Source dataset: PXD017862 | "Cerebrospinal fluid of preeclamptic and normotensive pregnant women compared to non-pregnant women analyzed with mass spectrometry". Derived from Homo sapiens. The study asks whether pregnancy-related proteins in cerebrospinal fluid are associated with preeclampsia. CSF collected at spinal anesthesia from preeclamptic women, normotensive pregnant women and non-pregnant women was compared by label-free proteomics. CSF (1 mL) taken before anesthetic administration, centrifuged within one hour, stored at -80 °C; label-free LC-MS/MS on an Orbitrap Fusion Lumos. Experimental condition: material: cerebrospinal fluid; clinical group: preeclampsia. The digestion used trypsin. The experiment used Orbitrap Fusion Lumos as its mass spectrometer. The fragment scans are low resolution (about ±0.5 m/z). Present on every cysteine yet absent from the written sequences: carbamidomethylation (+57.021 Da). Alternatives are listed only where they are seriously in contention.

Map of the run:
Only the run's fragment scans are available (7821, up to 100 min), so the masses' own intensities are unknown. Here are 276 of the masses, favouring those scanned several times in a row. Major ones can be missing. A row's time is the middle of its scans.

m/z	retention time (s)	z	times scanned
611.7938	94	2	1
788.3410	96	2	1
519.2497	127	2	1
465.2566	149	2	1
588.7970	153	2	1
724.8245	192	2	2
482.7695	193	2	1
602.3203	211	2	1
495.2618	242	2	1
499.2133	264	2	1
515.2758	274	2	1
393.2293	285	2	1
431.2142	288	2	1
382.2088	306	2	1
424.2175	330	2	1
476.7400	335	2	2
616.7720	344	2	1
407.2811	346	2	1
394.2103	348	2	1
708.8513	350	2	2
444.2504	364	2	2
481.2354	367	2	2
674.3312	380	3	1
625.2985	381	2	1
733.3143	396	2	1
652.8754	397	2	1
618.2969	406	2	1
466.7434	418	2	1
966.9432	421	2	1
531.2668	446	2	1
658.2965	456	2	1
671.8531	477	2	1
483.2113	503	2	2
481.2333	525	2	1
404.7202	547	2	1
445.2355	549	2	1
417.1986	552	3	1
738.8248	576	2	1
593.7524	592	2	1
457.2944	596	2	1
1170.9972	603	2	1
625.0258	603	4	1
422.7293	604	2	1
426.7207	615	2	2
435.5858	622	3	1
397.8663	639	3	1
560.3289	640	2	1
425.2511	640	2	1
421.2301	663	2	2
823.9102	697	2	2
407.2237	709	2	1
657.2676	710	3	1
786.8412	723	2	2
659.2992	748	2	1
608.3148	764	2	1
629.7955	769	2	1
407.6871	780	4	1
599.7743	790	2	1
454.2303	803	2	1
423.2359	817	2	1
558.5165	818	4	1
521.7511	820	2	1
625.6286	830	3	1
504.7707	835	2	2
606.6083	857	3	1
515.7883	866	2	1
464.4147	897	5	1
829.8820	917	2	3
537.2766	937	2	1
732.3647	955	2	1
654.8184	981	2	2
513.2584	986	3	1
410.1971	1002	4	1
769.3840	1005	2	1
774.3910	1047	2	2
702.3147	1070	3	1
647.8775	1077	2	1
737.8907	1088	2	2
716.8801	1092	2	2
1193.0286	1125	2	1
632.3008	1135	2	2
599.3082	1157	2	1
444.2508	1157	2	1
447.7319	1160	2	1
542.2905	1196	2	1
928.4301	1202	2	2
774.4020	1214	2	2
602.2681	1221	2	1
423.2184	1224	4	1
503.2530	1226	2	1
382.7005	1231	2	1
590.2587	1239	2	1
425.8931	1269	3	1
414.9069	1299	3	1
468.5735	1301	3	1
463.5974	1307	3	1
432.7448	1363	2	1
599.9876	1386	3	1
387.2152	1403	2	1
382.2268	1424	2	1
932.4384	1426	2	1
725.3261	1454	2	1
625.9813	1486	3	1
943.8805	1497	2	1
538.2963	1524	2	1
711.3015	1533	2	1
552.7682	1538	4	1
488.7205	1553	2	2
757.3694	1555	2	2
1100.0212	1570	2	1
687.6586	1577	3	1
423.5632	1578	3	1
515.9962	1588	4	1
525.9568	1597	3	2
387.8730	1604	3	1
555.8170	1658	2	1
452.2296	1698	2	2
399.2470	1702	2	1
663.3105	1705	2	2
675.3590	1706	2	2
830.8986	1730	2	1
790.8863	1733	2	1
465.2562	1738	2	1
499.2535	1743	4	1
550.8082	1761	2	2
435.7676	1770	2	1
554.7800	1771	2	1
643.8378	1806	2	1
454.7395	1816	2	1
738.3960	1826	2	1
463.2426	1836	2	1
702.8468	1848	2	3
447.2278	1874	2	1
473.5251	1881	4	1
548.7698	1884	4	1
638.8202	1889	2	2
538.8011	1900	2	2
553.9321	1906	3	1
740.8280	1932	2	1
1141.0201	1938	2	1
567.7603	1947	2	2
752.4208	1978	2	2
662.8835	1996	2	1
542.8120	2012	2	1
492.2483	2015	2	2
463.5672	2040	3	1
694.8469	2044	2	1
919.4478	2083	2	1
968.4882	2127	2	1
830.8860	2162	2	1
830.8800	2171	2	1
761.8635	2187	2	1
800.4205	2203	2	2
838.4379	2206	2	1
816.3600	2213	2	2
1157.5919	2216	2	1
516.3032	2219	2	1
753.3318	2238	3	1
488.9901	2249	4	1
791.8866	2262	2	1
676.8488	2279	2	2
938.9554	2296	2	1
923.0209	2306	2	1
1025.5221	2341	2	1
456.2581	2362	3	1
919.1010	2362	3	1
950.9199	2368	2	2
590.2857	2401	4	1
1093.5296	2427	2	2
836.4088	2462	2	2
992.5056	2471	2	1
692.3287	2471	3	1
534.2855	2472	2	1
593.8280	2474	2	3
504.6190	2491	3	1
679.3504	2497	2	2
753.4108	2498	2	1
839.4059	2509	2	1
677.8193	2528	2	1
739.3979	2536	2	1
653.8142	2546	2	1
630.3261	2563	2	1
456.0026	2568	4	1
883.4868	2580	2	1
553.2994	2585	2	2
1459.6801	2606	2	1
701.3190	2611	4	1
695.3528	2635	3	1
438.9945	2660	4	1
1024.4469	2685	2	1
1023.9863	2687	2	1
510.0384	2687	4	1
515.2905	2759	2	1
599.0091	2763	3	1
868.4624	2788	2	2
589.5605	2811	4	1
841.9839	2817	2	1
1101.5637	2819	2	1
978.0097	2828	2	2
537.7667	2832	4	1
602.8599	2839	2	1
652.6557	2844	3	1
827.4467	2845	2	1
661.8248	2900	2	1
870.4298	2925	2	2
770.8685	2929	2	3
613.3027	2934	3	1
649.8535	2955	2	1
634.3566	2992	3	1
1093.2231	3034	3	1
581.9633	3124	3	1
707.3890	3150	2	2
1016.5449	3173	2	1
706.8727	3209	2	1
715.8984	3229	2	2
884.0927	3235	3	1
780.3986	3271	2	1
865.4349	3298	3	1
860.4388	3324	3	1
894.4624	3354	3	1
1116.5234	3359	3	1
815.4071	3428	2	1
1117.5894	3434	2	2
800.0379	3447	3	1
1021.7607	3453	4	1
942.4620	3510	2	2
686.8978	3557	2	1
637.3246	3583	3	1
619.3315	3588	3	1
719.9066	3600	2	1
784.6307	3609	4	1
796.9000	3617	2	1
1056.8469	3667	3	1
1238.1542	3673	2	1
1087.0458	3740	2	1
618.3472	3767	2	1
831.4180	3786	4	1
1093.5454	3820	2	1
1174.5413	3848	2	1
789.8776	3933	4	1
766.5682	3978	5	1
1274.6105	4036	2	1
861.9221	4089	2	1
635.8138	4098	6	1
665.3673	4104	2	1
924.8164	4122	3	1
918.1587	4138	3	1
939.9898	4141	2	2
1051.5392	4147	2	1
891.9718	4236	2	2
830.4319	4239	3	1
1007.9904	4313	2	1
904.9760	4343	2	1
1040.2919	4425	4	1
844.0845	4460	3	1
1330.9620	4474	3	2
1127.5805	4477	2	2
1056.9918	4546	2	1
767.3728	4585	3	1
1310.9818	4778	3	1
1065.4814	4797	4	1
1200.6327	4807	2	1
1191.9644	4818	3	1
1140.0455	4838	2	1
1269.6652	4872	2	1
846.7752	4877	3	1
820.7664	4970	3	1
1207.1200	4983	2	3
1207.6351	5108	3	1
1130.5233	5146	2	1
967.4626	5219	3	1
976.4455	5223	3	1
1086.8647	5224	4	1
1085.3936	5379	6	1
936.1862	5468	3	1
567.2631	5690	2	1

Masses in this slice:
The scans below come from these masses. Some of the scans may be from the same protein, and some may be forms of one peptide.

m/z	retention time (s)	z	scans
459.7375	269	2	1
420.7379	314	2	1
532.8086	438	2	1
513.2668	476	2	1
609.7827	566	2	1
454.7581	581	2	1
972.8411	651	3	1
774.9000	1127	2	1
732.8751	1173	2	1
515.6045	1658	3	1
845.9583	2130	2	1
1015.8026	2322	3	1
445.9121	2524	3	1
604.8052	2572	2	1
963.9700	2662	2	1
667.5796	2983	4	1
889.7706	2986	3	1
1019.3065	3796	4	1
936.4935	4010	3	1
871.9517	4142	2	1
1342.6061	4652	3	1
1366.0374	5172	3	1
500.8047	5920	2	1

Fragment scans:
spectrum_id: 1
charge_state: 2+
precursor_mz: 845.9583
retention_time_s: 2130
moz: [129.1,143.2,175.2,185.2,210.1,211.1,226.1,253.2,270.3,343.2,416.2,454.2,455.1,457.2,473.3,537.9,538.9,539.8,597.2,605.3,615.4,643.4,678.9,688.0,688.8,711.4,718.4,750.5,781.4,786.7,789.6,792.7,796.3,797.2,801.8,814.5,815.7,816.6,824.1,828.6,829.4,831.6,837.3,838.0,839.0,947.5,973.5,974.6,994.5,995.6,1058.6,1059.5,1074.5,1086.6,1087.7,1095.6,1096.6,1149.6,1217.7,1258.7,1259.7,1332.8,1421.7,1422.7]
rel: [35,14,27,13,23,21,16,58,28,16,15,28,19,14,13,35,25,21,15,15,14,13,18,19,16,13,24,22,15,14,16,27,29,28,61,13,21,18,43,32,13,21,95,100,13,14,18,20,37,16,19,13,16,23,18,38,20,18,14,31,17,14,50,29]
Best match: IRYYTYLIMNKGR [99%]
What each peak is: 175.2 (y1), 253.2 (b2-NH3), 270.3 (b2), 343.2 (y3-NH3), 416.2 (b3-NH3), 457.2 (y4-NH3), 605.3 (y5), 711.4 (y11++), 718.4 (y6), 789.6 (y12++), 814.5 (y7-NH3), 831.6 (y7), 837.3 (precursor-H2O++), 973.5 (b7), 994.5 (y8), 995.6 (y8 isotope), 1086.6 (b8), 1087.7 (b8 isotope), 1095.6 (y9), 1096.6 (y9 isotope), 1217.7 (b9), 1258.7 (y10), 1259.7 (y10 isotope), 1421.7 (y11), 1422.7 (y11 isotope)

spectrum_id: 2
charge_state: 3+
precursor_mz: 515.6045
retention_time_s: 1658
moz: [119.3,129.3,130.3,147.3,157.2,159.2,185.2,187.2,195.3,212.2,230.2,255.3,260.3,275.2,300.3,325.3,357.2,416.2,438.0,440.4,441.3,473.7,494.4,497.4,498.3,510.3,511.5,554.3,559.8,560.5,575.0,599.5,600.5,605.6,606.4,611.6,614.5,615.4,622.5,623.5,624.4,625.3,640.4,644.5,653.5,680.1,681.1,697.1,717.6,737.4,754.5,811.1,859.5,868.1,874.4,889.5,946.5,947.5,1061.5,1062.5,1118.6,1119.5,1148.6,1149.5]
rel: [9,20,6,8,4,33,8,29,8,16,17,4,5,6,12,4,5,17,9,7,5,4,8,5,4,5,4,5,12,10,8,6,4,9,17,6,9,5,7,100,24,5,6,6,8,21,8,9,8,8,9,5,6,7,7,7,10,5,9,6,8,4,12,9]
Best match: no reliable match

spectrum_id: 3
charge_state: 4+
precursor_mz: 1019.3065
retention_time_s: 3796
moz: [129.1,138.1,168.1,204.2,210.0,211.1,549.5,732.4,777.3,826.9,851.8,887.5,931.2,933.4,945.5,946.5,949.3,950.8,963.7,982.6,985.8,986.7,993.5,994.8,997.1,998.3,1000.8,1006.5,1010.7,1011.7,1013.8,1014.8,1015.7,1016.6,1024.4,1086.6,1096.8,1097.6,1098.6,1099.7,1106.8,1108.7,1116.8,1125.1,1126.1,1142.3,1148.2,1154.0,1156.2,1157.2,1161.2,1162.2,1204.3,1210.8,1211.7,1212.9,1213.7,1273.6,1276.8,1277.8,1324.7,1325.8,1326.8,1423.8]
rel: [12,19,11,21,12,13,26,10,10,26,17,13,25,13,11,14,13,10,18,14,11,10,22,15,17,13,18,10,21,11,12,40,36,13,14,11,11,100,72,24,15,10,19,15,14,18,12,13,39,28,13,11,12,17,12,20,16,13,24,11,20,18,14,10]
Best match: VTGWGNLKETWTANVGKGQPSVLQVVNLPIVERPVCK [90%]
What each peak is: 129.1 (y1-H2O), 549.5 (y9++), 887.5 (y7), 950.8 (b18++), 982.6 (y8-H2O), 993.5 (b28+++), 997.1 (y27+++), 1000.8 (y8), 1024.4 (y18++), 1086.6 (b10), 1097.6 (y9), 1098.6 (y9 isotope), 1106.8 (b21++), 1116.8 (y20++), 1156.2 (b22++), 1210.8 (y10), 1211.7 (y10 isotope), 1212.9 (b23++), 1276.8 (b24++), 1324.7 (y11), 1325.8 (y11 isotope), 1423.8 (y12)

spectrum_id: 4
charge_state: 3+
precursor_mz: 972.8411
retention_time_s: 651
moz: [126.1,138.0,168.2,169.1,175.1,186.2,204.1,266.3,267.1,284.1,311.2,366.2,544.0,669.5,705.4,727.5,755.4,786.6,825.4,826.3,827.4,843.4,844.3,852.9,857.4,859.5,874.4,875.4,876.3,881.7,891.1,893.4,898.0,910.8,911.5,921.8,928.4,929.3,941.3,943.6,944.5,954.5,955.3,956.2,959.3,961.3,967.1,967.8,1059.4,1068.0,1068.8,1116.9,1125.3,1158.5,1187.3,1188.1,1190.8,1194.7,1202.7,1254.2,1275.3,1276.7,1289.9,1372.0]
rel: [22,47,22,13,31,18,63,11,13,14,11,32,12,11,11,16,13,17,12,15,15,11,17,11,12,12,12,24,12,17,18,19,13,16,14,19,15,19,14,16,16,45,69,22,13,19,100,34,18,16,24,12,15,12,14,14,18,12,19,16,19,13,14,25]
Best match: APAVAEENPKESKPQAGTARPQDVNRR [90%]
What each peak is: 175.1 (y1), 852.9 (b17++), 891.1 (y16++), 893.4 (y24+++), 955.3 (y17++), 967.1 (precursor-H2O+++), 1068.0 (y19++), 1125.3 (y20++), 1187.3 (b23++), 1194.7 (y10-H2O), 1254.2 (y22++), 1289.9 (y23++), 1372.0 (b26++)

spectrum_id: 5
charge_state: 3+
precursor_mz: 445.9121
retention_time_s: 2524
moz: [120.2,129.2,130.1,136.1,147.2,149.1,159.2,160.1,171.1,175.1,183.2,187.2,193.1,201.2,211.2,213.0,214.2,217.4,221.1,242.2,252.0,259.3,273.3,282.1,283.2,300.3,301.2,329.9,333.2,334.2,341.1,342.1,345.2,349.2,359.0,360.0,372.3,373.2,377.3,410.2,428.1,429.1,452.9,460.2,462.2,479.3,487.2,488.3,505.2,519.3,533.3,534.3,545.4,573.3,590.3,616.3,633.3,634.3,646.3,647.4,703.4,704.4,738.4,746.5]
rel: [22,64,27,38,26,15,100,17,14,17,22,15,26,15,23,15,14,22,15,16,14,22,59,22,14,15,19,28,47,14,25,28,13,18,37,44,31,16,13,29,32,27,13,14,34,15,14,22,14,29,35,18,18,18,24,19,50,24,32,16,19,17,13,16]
Best match: LKGYQINWWK [99%]
What each peak is: 129.2 (y1-H2O), 136.1 (imm. Y), 147.2 (y1), 159.2 (imm. W), 242.2 (b2), 333.2 (y2), 462.2 (b4), 519.3 (y3), 590.3 (b5), 616.3 (y4-NH3), 633.3 (y4), 634.3 (y4 isotope), 703.4 (b6), 746.5 (y5)

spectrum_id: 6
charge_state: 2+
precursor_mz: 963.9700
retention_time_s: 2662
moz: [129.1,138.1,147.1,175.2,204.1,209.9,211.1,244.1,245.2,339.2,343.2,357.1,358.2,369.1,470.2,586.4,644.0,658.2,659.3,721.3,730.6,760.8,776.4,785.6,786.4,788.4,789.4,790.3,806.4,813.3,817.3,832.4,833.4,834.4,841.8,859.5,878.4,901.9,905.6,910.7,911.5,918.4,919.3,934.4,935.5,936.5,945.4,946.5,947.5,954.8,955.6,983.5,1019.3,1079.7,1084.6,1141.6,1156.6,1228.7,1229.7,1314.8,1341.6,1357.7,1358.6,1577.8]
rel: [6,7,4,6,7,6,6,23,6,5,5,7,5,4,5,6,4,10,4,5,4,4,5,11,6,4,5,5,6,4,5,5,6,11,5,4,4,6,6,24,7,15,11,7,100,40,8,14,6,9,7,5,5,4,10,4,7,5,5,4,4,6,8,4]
Best match: IMLPNAMHTEAEDVSLR [99%]
What each peak is: 175.2 (y1), 785.6 (y14++), 789.4 (y7), 918.4 (y8), 919.3 (y8 isotope), 954.8 (precursor-H2O++), 1156.6 (y10), 1341.6 (y12-NH3), 1358.6 (y12)

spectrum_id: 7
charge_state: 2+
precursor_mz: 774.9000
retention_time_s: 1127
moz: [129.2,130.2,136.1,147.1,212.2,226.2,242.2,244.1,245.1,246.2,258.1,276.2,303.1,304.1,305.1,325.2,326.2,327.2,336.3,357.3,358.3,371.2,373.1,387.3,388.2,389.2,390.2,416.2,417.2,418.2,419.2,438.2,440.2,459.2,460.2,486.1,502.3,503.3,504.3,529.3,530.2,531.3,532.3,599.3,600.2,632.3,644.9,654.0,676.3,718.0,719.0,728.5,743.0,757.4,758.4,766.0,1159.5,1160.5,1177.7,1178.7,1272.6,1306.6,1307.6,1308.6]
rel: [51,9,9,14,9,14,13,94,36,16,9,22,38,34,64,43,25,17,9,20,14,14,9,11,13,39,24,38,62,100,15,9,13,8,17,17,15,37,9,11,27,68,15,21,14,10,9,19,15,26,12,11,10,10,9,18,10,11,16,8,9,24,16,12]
Best match: FKAALEEANGEIEK [65%] / AGLEDECKTLRQK with an M+1 precursor [10%] / anything else [25%]
What each peak is, assuming the first: 129.2 (y1-H2O), 147.1 (y1), 258.1 (b2-H2O or y2-H2O), 276.2 (y2 or b2), 371.2 (y3-H2O), 389.2 (y3), 418.2 (b4), 419.2 (b4 isotope), 503.3 (a5), 531.3 (b5), 532.3 (b5 isotope), 632.3 (a6), 766.0 (precursor-H2O++), 1160.5 (b11)

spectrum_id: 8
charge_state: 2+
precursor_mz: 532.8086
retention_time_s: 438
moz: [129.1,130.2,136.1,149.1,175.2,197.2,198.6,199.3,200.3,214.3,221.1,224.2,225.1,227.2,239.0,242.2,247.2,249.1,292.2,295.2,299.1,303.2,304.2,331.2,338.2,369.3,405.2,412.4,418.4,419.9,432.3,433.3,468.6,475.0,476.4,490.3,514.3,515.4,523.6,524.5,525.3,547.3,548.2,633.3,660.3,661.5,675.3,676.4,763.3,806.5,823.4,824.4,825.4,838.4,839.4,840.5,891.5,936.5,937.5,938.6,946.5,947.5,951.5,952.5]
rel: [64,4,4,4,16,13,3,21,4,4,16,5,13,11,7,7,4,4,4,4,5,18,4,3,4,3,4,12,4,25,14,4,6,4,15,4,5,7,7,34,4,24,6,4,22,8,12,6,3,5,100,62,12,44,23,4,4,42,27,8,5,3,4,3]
Best match: KIYLDEKR [99%]
What each peak is: 136.1 (imm. Y), 175.2 (y1), 214.3 (a2), 224.2 (b2-H2O), 225.1 (b2-NH3), 242.2 (b2), 303.2 (y2), 405.2 (b3), 412.4 (y6++), 432.3 (y3), 433.3 (y3 isotope), 490.3 (a4), 547.3 (y4), 548.2 (y4 isotope), 633.3 (b5), 660.3 (y5), 661.5 (y5 isotope), 806.5 (y6-NH3), 823.4 (y6), 824.4 (y6 isotope), 936.5 (y7), 937.5 (y7 isotope)

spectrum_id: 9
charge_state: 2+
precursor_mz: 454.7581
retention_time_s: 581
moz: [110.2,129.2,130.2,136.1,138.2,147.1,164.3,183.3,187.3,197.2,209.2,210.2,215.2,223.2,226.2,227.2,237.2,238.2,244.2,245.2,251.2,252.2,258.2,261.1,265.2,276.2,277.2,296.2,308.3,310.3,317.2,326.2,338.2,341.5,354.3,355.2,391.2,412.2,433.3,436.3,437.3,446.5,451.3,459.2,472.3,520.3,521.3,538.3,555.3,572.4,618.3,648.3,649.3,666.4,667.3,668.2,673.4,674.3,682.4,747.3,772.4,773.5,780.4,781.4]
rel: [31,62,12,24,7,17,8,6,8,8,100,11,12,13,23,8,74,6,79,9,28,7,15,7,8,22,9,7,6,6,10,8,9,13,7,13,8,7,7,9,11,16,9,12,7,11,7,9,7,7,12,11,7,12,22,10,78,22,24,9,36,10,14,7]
Compared with scan 8, the neutral mass is about 156.10 Da lighter. Moved by the same mass: that scan's y2 to 147.1 (y1 here), y3 to 276.2 (y2 here), y4 to 391.2 (y3 here), y6 to 667.3 (y5 here), y7 to 780.4 (y6 here).
Best match: KIYLDEK [99%]
What each peak is: 129.2 (y1-H2O), 136.1 (imm. Y), 147.1 (y1), 258.2 (y2-H2O), 276.2 (y2), 391.2 (y3), 667.3 (y5), 668.2 (y5 isotope), 780.4 (y6), 781.4 (y6 isotope)

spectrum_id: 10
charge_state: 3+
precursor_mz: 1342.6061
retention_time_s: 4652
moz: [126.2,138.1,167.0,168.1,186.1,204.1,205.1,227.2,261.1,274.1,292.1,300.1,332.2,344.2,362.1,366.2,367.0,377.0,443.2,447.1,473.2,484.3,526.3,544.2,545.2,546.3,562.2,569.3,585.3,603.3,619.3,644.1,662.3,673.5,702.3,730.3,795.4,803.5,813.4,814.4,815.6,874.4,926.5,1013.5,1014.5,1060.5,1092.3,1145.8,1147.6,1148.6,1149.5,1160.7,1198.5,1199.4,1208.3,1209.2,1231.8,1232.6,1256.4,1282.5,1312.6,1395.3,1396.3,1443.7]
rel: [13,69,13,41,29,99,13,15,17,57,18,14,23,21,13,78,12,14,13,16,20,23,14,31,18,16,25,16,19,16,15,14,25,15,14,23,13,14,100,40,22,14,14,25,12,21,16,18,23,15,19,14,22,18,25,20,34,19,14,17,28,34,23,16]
Best match: ETMEAVSLTCDPETPDASYLWWMNGQSLPMTHSLK [90%]
What each peak is: 344.2 (b3-H2O), 362.1 (b3), 473.2 (b4-H2O), 484.3 (y4), 544.2 (b5-H2O), 562.2 (b5), 585.3 (y5), 730.3 (b7-H2O), 795.4 (y7-H2O), 813.4 (y7), 814.4 (y7 isotope), 926.5 (y8), 1013.5 (y9), 1014.5 (y9 isotope), 1198.5 (y11), 1199.4 (y11 isotope), 1231.8 (y21++), 1312.6 (y12), 1395.3 (y24++)

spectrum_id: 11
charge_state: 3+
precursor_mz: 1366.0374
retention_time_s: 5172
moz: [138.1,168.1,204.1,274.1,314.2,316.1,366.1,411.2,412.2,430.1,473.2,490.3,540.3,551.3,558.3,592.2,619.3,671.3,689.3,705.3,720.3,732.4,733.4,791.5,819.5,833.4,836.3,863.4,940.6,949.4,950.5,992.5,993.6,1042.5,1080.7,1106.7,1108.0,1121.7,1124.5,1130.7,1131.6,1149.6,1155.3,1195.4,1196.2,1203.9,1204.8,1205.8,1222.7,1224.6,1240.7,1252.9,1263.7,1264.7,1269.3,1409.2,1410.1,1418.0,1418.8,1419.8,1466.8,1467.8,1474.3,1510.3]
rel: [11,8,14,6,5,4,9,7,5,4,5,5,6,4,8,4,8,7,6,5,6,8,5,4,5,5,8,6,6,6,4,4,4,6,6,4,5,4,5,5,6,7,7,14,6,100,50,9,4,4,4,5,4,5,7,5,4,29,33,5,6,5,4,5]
Best match: GTEAAGAMFLEAIPMSIPPEVKFNKPFVFLMIEQNTK [99%]
What each peak is: 430.1 (b5), 473.2 (y4-NH3), 490.3 (y4), 540.3 (b7-H2O), 558.3 (b7), 619.3 (y5), 671.3 (b8-H2O), 689.3 (b8), 732.4 (y6), 733.4 (y6 isotope), 836.3 (b9), 863.4 (y7), 949.4 (b10), 950.5 (b10 isotope), 1131.6 (b12-H2O), 1149.6 (b12), 1155.3 (y19++), 1195.4 (y20-NH3++), 1203.9 (y20++), 1222.7 (y10), 1418.0 (y24++), 1466.8 (y12), 1467.8 (y12 isotope), 1474.3 (y25++)

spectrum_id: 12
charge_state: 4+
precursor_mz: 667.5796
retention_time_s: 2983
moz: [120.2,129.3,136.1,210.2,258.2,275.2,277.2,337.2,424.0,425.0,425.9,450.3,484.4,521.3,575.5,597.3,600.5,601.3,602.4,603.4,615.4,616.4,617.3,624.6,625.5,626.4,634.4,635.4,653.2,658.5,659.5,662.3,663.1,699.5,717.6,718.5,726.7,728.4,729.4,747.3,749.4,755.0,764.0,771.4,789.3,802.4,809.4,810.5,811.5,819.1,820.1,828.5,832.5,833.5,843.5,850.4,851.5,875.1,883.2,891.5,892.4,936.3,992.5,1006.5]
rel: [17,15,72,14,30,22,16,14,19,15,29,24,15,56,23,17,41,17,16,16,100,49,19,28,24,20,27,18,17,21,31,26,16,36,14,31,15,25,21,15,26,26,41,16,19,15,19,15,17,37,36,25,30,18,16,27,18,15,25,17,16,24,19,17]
Best match: AHQLAIDTYQEFEETYIPKDQK [99%]
What each peak is: 120.2 (imm. F), 136.1 (imm. Y), 258.2 (y2-NH3), 275.2 (y2), 337.2 (b3), 425.9 (b8++), 450.3 (b4), 521.3 (b5), 597.3 (y5-H2O), 615.4 (y5), 616.4 (y5 isotope), 634.4 (b6), 699.5 (y11++), 728.4 (y6), 749.4 (b7), 764.0 (y12++), 832.5 (b8-H2O), 850.4 (b8), 851.5 (b8 isotope), 891.5 (y7), 992.5 (y8)

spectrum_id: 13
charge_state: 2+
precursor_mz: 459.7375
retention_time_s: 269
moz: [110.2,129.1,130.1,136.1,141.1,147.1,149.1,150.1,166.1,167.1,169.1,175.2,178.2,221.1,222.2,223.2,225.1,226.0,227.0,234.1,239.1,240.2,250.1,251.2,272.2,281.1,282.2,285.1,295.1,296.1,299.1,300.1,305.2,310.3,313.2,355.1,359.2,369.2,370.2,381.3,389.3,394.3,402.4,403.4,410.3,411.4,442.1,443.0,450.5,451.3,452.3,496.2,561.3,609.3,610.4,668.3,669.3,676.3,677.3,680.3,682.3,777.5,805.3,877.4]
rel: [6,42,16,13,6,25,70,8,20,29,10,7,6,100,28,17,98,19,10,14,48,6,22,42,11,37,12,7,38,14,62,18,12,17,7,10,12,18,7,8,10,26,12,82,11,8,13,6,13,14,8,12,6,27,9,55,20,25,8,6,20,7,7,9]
Best match: LHSEAAYK [99%]
What each peak is: 110.2 (imm. H), 129.1 (y1-H2O), 136.1 (imm. Y), 147.1 (y1), 234.1 (b4++ or b2-NH3), 251.2 (b2), 310.3 (y2 or a3), 381.3 (y3), 403.4 (y7++), 452.3 (y4), 609.3 (b6), 610.4 (b6 isotope), 668.3 (y6), 669.3 (y6 isotope), 805.3 (y7)

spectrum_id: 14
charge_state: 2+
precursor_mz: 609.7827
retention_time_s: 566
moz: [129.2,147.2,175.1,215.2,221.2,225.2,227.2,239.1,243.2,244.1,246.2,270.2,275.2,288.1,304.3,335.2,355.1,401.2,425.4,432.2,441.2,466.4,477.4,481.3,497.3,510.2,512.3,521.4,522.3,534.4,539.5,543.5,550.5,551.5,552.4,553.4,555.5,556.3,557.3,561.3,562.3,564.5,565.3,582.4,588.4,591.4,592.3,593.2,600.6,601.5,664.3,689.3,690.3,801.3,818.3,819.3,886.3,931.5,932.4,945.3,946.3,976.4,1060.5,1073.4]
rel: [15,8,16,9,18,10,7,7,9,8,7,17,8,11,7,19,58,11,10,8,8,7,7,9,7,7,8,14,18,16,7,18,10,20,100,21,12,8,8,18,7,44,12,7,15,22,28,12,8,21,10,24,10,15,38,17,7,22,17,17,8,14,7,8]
Best match: ASELEQEQER [99%]
What each peak is: 175.1 (y1), 270.2 (b3-H2O), 288.1 (b3), 304.3 (y2), 401.2 (b4), 432.2 (y3), 466.4 (y7++), 512.3 (b5-H2O), 561.3 (y4), 562.3 (y4 isotope), 689.3 (y5), 690.3 (y5 isotope), 801.3 (y6-NH3), 818.3 (y6), 819.3 (y6 isotope), 931.5 (y7), 932.4 (y7 isotope), 1060.5 (y8)

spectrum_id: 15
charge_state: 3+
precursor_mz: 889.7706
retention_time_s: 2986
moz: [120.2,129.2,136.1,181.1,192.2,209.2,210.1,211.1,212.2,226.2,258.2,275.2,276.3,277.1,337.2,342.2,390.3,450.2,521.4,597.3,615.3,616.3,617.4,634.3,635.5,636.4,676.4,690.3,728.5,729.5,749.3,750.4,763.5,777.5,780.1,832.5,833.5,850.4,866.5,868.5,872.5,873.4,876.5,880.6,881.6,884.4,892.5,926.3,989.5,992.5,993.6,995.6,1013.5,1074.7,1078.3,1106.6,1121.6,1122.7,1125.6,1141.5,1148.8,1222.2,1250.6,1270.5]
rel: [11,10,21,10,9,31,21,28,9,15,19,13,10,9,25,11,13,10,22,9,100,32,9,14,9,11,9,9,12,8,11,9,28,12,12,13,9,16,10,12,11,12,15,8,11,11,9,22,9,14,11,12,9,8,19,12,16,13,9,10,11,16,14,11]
Same neutral mass as scan 12, at another charge and at about the same time. Recurring here: scan 12's b5, b6, b7, b8, y2, y5, y6 and y8.
Best match: AHQLAIDTYQEFEETYIPKDQK [99%]
What each peak is: 120.2 (imm. F), 136.1 (imm. Y), 181.1 (a2), 209.2 (b2), 275.2 (y2), 337.2 (b3), 390.3 (y3), 450.2 (b4), 521.4 (b5), 615.3 (y5), 616.3 (y5 isotope), 634.3 (b6), 728.5 (y6), 749.3 (b7), 832.5 (b8-H2O), 850.4 (b8), 992.5 (y8), 993.6 (y8 isotope), 1013.5 (b9), 1121.6 (y9), 1122.7 (y9 isotope), 1141.5 (b10), 1250.6 (y10)

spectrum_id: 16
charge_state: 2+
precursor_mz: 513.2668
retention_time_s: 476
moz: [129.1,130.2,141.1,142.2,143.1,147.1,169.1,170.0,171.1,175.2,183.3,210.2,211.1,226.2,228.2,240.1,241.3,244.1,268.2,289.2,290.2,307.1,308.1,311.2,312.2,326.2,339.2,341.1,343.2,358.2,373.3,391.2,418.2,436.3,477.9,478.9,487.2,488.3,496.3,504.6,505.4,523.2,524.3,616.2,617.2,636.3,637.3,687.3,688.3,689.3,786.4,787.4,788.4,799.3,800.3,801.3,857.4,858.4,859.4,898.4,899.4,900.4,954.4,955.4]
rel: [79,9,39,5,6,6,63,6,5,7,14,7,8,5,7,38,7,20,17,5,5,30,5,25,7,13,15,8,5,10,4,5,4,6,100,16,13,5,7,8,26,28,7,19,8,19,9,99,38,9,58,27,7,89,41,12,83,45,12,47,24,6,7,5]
Best match: APAVAEENPK [99%]
What each peak is: 129.1 (y1-H2O), 141.1 (a2), 147.1 (y1), 169.1 (b2), 226.2 (y2-H2O), 240.1 (b3), 244.1 (y2), 311.2 (a4), 339.2 (b4), 341.1 (y3-NH3), 358.2 (y3), 477.9 (y9++), 487.2 (y4), 488.3 (y4 isotope), 616.2 (y5), 617.2 (y5 isotope), 687.3 (y6), 688.3 (y6 isotope), 786.4 (y7), 787.4 (y7 isotope), 857.4 (y8), 858.4 (y8 isotope), 954.4 (y9), 955.4 (y9 isotope)

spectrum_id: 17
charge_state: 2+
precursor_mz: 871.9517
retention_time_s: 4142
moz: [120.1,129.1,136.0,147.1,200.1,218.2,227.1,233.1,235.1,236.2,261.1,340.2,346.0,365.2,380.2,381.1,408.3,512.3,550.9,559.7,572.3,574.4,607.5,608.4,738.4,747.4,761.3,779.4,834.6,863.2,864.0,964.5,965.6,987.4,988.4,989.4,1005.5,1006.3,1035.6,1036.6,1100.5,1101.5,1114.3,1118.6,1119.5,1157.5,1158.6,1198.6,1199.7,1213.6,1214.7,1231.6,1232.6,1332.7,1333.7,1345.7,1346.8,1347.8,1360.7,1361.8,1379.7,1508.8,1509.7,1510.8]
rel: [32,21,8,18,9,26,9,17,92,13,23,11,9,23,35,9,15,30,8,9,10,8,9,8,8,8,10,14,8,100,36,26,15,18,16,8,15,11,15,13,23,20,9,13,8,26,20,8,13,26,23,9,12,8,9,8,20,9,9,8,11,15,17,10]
Best match: HPYFYAPELLFFAK [99%]
What each peak is: 120.1 (imm. F), 129.1 (y1-H2O), 136.0 (imm. Y), 147.1 (y1), 200.1 (y2-H2O), 218.2 (y2), 235.1 (b2), 365.2 (y3), 380.2 (b3-H2O), 381.1 (b3-H2O isotope), 512.3 (y4), 550.9 (b9-H2O++), 738.4 (y6), 761.3 (b6-H2O), 779.4 (b6), 863.2 (precursor-H2O++), 964.5 (y8), 965.6 (y8 isotope), 987.4 (b8-H2O), 1005.5 (b8), 1006.3 (b8 isotope), 1035.6 (y9), 1100.5 (b9-H2O), 1101.5 (b9-H2O isotope), 1118.6 (b9), 1119.5 (b9 isotope), 1198.6 (y10), 1213.6 (b10-H2O), 1214.7 (b10-H2O isotope), 1231.6 (b10), 1345.7 (y11), 1360.7 (b11-H2O), 1361.8 (b11-H2O isotope), 1508.8 (y12), 1509.7 (y12 isotope)

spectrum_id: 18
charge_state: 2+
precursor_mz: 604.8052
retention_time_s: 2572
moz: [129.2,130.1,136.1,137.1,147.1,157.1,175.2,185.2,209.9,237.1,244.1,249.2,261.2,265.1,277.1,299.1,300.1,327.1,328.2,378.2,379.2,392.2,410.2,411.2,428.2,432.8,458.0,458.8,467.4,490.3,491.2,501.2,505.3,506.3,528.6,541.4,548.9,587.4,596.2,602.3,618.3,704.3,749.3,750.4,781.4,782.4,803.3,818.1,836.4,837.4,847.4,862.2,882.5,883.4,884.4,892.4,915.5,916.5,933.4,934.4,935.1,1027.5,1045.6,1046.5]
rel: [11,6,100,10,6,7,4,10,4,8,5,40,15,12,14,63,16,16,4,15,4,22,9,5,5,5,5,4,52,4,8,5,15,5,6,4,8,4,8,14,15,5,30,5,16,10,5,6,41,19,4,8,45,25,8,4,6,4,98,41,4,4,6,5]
Best match: YYTYLIMNK [99%]
What each peak is: 129.2 (y1-H2O), 147.1 (y1), 244.1 (y2-NH3), 261.2 (y2), 299.1 (a2), 327.1 (b2), 392.2 (y3), 410.2 (b3-H2O), 428.2 (b3), 505.3 (y4), 506.3 (y4 isotope), 618.3 (y5), 704.3 (b5), 781.4 (y6), 782.4 (y6 isotope), 882.5 (y7), 883.4 (y7 isotope), 1027.5 (y8-H2O)

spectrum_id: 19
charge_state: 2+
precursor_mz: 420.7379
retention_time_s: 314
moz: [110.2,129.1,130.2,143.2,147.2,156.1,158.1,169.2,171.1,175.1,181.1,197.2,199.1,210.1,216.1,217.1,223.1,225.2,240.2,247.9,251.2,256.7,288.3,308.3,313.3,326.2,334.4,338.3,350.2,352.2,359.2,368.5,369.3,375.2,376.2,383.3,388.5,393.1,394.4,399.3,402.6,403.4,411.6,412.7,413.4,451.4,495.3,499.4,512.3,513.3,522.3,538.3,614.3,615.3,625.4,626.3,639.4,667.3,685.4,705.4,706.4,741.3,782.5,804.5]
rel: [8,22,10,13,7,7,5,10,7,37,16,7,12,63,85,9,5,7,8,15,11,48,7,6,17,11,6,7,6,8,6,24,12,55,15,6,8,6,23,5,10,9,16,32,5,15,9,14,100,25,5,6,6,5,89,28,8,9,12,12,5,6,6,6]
Best match: SQIHSIR [50%] / SQLHSLR [50%]
What each peak is, assuming the first: 110.2 (imm. H), 158.1 (y1-NH3), 175.1 (y1), 199.1 (b2-NH3), 216.1 (b2), 256.7 (y4++), 288.3 (y2), 313.3 (y5++), 375.2 (y3), 376.2 (y3 isotope), 412.7 (precursor-NH3++), 495.3 (y4-NH3), 512.3 (y4), 513.3 (y4 isotope), 625.4 (y5), 626.3 (y5 isotope)

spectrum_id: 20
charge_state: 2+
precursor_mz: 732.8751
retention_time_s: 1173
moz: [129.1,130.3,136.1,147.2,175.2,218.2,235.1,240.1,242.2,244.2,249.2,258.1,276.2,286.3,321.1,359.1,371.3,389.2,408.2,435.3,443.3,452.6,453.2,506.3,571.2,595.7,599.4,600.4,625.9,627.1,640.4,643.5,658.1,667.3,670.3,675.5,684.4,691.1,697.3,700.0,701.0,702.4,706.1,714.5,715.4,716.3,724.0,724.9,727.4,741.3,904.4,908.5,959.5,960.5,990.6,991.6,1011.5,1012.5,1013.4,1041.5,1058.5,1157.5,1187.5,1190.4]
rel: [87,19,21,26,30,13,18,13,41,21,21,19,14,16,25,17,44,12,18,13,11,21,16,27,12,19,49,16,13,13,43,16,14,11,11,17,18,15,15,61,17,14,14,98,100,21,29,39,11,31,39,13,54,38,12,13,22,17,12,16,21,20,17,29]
Best match: no confident match

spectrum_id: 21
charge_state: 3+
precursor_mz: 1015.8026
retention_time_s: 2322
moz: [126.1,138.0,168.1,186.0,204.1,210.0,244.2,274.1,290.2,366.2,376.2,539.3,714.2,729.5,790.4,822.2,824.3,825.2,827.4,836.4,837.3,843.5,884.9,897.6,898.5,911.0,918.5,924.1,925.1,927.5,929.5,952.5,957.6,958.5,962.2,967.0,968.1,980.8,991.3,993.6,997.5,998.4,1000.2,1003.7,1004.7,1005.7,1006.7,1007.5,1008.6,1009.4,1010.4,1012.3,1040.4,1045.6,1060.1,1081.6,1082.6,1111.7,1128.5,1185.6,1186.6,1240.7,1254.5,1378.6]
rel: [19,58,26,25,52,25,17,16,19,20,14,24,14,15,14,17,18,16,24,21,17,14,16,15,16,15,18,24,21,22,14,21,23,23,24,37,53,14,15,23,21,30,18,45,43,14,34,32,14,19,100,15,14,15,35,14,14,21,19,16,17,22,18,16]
Best match: SRWQEGNVFSCSVMHEALHNHYTQK [90%]
What each peak is: 244.2 (b2), 376.2 (y3), 539.3 (y4), 790.4 (y6), 927.5 (y7), 957.6 (b8), 968.1 (b16++), 1003.7 (b17++), 1060.1 (b18++), 1111.7 (y9), 1128.5 (b19++), 1185.6 (b20++), 1240.7 (y10), 1254.5 (b21++)

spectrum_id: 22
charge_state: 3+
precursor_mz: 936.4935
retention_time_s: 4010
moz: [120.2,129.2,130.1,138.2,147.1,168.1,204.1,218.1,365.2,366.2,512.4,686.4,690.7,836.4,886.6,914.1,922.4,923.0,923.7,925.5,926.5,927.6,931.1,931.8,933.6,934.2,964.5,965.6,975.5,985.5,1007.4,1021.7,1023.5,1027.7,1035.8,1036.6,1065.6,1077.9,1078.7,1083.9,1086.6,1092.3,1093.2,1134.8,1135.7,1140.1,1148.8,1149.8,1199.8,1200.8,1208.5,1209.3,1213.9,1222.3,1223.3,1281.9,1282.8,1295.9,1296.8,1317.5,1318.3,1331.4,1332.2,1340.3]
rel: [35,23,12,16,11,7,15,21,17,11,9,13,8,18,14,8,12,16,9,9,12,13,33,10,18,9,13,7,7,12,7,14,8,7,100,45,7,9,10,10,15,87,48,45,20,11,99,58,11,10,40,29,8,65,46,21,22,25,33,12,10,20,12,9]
Compared with scan 17, this peptide measures about 1064.57 Da heavier. Recurring here: scan 17's y1, y2, y3, y4 and y8.
Best match: YLYEIARRHPYFYAPELLFFAK [90%]
What each peak is: 120.2 (imm. F), 129.2 (y1-H2O), 147.1 (y1), 218.1 (y2), 365.2 (y3), 512.4 (y4), 923.0 (b14++), 964.5 (y8), 965.6 (y8 isotope), 1035.8 (b16++ or y9), 1065.6 (b8), 1092.3 (b17++), 1148.8 (b18++), 1222.3 (b19++), 1295.9 (b20++), 1331.4 (b21++)

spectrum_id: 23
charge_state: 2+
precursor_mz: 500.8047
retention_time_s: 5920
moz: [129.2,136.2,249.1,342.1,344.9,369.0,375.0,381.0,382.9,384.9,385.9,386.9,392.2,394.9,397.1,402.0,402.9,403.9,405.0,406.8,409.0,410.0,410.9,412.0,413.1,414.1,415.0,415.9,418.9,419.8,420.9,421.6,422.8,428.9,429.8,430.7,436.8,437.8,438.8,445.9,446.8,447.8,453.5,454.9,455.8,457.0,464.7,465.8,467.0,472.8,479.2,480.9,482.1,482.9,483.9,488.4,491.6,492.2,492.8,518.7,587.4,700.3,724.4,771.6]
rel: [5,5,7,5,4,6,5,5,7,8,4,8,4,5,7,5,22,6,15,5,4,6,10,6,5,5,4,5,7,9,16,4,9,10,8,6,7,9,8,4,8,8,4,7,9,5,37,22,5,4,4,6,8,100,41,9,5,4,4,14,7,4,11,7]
Best match: no reliable match

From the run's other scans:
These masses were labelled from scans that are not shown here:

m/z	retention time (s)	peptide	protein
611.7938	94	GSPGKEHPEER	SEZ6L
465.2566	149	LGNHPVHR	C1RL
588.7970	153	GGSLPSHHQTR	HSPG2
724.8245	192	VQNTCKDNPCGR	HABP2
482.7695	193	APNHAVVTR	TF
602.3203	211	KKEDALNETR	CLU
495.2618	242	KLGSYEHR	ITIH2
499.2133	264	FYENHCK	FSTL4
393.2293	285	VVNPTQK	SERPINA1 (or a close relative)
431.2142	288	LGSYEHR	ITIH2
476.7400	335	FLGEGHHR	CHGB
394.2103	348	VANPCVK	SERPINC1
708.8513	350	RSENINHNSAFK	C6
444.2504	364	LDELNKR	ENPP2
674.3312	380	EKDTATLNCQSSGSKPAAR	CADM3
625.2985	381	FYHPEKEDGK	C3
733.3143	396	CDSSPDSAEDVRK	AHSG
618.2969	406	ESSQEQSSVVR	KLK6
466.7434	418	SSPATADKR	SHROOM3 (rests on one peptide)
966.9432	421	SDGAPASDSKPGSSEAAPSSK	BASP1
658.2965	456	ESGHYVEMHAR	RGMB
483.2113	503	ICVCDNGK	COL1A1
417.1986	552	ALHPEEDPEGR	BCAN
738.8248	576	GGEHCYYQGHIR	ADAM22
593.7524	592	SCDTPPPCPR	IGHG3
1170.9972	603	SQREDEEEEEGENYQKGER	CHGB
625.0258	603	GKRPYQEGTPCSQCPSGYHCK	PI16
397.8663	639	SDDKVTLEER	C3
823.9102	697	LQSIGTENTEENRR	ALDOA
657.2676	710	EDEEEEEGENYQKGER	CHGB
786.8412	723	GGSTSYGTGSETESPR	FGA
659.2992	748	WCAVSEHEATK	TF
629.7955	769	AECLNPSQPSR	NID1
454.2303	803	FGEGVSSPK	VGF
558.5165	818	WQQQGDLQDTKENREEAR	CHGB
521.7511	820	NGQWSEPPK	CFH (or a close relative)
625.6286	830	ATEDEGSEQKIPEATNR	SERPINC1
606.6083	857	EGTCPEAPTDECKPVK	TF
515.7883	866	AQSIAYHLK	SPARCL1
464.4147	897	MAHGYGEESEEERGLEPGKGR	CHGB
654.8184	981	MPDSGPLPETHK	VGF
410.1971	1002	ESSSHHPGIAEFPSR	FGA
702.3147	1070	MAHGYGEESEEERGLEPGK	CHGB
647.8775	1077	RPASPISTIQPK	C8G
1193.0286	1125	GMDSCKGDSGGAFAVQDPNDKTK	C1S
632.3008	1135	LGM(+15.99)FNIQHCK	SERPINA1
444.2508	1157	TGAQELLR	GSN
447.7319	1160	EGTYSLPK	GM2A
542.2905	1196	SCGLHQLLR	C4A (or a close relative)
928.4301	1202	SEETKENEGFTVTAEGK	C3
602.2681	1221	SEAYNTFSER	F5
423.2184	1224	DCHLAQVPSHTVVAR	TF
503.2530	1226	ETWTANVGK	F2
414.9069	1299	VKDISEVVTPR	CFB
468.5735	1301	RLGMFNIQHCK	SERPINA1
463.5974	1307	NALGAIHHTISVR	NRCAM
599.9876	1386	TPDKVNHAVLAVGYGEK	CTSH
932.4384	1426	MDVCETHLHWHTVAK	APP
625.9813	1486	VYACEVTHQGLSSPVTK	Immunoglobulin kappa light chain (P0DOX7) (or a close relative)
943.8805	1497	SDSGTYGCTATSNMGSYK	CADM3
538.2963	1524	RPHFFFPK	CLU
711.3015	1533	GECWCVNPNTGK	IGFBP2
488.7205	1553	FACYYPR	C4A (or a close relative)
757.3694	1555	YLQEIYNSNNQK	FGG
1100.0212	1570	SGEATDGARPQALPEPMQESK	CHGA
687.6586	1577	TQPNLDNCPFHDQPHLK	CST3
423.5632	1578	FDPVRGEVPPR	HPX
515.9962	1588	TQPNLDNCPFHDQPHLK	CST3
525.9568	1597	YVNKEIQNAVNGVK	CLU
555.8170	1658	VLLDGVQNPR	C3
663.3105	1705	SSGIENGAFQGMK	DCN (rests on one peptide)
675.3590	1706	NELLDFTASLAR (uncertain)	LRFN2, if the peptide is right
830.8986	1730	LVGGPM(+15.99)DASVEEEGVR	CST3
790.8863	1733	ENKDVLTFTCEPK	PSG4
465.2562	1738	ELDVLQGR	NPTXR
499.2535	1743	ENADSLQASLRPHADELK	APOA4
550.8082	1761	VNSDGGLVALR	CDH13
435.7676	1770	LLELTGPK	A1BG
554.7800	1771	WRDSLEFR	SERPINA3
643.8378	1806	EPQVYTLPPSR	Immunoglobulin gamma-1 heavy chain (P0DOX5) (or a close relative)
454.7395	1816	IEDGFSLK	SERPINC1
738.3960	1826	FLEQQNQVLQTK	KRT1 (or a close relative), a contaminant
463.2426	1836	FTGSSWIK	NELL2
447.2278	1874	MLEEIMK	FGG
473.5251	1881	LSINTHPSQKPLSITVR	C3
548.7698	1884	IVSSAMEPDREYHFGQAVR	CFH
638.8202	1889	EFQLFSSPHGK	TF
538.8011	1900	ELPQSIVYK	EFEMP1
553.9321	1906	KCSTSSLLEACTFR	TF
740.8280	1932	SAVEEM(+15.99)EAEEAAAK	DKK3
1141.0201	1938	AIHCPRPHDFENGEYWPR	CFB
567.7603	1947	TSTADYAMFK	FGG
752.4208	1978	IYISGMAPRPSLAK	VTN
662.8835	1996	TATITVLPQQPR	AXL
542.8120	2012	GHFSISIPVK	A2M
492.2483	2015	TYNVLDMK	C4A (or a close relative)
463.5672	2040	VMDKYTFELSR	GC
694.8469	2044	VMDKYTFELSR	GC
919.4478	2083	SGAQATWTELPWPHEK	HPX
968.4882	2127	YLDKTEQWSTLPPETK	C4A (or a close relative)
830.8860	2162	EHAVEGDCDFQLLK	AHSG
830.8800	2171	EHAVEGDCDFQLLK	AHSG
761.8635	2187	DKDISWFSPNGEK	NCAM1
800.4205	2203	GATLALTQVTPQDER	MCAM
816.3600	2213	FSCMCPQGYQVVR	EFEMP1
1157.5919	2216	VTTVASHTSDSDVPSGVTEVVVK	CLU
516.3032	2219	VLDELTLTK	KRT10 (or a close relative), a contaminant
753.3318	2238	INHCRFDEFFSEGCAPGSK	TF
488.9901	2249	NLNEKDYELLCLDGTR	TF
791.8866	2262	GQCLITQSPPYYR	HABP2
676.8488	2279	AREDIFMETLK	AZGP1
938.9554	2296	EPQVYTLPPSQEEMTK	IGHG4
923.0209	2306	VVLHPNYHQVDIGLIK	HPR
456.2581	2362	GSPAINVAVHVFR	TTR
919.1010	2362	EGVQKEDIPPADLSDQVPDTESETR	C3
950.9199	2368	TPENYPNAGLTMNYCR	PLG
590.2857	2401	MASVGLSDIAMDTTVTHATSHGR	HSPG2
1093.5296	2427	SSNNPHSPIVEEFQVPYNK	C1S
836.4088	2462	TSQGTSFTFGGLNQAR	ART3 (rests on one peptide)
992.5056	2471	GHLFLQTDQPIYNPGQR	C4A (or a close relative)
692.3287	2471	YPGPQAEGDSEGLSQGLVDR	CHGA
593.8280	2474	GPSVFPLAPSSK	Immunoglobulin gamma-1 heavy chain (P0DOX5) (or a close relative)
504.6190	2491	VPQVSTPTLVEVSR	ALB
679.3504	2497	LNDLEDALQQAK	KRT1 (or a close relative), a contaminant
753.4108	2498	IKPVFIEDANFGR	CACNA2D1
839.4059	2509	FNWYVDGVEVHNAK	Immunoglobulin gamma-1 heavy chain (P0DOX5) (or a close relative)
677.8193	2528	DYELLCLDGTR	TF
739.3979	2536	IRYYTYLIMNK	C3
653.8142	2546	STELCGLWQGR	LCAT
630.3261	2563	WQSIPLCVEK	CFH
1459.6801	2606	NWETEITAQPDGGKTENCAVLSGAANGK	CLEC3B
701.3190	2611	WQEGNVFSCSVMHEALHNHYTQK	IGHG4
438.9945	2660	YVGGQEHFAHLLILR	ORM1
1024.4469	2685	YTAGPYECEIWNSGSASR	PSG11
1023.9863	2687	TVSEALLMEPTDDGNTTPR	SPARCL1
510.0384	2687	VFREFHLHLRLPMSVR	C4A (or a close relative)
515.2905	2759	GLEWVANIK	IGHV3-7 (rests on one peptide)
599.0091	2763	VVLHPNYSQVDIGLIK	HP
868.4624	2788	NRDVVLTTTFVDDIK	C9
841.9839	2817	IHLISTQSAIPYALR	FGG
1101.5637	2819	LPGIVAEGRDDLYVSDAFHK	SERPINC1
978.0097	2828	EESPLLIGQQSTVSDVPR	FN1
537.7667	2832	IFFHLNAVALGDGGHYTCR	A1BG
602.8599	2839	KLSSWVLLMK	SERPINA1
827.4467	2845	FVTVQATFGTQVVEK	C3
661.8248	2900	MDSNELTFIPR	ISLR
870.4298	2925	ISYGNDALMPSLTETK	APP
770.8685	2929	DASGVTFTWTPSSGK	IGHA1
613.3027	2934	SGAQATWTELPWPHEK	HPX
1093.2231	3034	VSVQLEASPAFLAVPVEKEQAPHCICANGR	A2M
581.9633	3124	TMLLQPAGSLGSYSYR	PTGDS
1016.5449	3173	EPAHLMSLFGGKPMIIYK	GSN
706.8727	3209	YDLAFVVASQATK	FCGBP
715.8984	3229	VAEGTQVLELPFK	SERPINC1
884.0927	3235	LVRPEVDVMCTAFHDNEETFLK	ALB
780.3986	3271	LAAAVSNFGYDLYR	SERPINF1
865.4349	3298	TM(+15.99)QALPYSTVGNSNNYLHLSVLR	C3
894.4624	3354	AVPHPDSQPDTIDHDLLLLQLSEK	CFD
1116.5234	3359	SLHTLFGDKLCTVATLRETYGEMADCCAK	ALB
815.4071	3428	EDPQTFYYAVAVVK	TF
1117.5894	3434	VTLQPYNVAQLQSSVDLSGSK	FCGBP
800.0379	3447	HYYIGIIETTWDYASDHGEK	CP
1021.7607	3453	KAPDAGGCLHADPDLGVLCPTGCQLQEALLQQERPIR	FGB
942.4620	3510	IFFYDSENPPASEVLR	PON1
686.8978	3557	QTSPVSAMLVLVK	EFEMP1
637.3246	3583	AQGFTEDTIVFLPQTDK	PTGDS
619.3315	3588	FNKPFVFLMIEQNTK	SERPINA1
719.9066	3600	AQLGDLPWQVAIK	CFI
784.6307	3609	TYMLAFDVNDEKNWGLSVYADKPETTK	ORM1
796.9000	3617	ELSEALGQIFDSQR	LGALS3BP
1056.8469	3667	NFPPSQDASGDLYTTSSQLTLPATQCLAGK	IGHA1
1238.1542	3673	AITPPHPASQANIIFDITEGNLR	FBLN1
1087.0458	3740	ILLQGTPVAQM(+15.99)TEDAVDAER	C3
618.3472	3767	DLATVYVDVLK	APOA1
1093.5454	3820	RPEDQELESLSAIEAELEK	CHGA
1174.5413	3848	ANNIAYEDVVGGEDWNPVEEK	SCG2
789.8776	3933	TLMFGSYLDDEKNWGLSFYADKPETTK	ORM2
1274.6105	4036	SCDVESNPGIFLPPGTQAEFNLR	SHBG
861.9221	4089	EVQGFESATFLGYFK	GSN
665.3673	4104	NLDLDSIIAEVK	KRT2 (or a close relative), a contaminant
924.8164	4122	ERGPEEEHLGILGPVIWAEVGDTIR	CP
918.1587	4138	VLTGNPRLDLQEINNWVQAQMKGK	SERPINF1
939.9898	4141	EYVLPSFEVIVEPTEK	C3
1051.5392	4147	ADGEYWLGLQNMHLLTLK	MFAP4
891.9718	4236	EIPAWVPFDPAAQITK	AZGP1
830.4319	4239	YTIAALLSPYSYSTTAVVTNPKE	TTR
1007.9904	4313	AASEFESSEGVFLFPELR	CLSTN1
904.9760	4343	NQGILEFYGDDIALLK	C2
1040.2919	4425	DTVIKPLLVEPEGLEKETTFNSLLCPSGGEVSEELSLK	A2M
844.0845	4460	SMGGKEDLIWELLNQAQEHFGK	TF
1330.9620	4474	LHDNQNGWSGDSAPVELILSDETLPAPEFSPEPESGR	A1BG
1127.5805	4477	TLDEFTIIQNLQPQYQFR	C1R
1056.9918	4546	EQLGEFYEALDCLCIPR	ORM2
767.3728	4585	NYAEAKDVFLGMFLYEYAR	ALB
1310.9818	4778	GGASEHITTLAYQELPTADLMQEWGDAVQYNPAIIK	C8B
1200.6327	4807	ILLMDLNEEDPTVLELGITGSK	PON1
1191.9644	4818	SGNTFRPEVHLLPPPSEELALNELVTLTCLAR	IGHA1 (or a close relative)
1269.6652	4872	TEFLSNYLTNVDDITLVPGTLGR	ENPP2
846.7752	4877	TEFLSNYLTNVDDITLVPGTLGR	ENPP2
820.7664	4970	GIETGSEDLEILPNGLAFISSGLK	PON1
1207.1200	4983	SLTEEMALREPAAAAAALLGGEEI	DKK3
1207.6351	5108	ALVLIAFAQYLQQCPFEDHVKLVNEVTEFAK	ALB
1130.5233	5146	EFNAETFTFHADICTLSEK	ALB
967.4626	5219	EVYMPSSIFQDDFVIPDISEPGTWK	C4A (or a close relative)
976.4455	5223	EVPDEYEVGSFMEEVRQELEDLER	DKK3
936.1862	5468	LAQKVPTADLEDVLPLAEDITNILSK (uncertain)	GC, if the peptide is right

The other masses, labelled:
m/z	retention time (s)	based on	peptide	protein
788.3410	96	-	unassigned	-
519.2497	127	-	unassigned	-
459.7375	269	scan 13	LHSEAAYK	CNTNAP4
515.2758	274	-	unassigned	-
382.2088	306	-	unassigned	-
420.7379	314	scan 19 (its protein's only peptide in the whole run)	SQIHSIR (I or L uncertain)	PDGFA (or a close relative) (rests on one peptide)
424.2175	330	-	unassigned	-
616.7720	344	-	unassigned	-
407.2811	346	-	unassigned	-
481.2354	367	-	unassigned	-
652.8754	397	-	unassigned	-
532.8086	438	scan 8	KIYLDEKR	SPARCL1
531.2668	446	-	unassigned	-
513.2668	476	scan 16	APAVAEENPK	IGFBP6
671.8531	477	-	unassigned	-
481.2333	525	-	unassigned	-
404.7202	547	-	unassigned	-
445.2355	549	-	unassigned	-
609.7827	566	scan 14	ASELEQEQER	CALCA
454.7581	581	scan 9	KIYLDEK	SPARCL1
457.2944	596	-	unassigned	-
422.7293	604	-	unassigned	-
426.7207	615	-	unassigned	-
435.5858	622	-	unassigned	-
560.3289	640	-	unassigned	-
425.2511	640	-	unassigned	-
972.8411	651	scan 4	APAVAEENPKESKPQAGTARPQDVNRR	IGFBP6
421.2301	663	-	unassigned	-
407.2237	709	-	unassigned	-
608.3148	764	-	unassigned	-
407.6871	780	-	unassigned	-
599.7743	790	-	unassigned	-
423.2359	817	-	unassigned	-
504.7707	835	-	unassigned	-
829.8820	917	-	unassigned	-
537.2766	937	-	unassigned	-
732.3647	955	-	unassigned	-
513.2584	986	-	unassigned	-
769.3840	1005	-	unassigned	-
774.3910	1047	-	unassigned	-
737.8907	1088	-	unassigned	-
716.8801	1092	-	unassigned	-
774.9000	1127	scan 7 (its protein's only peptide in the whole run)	FKAALEEANGEIEK (uncertain)	MLKL, if the peptide is right (rests on one peptide)
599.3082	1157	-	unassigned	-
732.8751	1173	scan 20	unassigned	-
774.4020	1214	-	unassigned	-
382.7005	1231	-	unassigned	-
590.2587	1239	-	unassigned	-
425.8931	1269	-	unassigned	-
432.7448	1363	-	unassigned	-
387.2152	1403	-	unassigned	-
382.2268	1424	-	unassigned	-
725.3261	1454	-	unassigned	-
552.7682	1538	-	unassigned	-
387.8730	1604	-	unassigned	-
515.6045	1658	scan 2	unassigned	-
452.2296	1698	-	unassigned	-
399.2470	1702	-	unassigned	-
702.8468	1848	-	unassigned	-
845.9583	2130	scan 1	IRYYTYLIMNKGR	C3
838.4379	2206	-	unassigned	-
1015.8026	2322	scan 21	SRWQEGNVFSCSVMHEALHNHYTQK	IGHG4
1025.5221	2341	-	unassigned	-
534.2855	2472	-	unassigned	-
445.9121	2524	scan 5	LKGYQINWWK	CHL1
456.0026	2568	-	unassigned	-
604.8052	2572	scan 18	YYTYLIMNK	C3
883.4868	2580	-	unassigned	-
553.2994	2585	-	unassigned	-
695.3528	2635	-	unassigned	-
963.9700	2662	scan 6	IMLPNAMHTEAEDVSLR	NRXN2
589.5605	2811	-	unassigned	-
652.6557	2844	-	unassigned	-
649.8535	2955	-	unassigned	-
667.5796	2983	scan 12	AHQLAIDTYQEFEETYIPKDQK	CSH1 (or a close relative)
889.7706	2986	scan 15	AHQLAIDTYQEFEETYIPKDQK	CSH1 (or a close relative)
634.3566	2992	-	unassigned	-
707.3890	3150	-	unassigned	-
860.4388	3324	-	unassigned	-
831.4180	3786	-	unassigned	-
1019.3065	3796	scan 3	VTGWGNLKETWTANVGKGQPSVLQVVNLPIVERPVCK	F2
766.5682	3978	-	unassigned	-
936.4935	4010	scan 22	YLYEIARRHPYFYAPELLFFAK	ALB
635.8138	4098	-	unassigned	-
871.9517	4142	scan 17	HPYFYAPELLFFAK	ALB
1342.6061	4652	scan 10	ETMEAVSLTCDPETPDASYLWWMNGQSLPMTHSLK	PSG1
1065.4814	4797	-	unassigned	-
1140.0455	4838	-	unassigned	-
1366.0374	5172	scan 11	GTEAAGAMFLEAIPMSIPPEVKFNKPFVFLMIEQNTK	SERPINA1
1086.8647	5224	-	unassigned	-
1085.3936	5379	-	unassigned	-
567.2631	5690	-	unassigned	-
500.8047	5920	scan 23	unassigned	-

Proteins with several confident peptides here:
- Scans 1 and 18: 2 peptides of Complement C3 (C3, P01024). These scans cover residues 487-499 of its 1663 residues.
- Scans 4 and 16: 2 peptides of Insulin-like growth factor-binding protein 6 (IGFBP6, P24592). These scans cover residues 109-135 of its 240 residues.
- Scans 8 and 9: 2 peptides of SPARC-like protein 1 (SPARCL1, Q14515). These scans cover residues 559-566 of its 664 residues.
- Scans 17 and 22: 2 peptides of Albumin (ALB, P02768). These scans cover residues 162-183 of its 609 residues.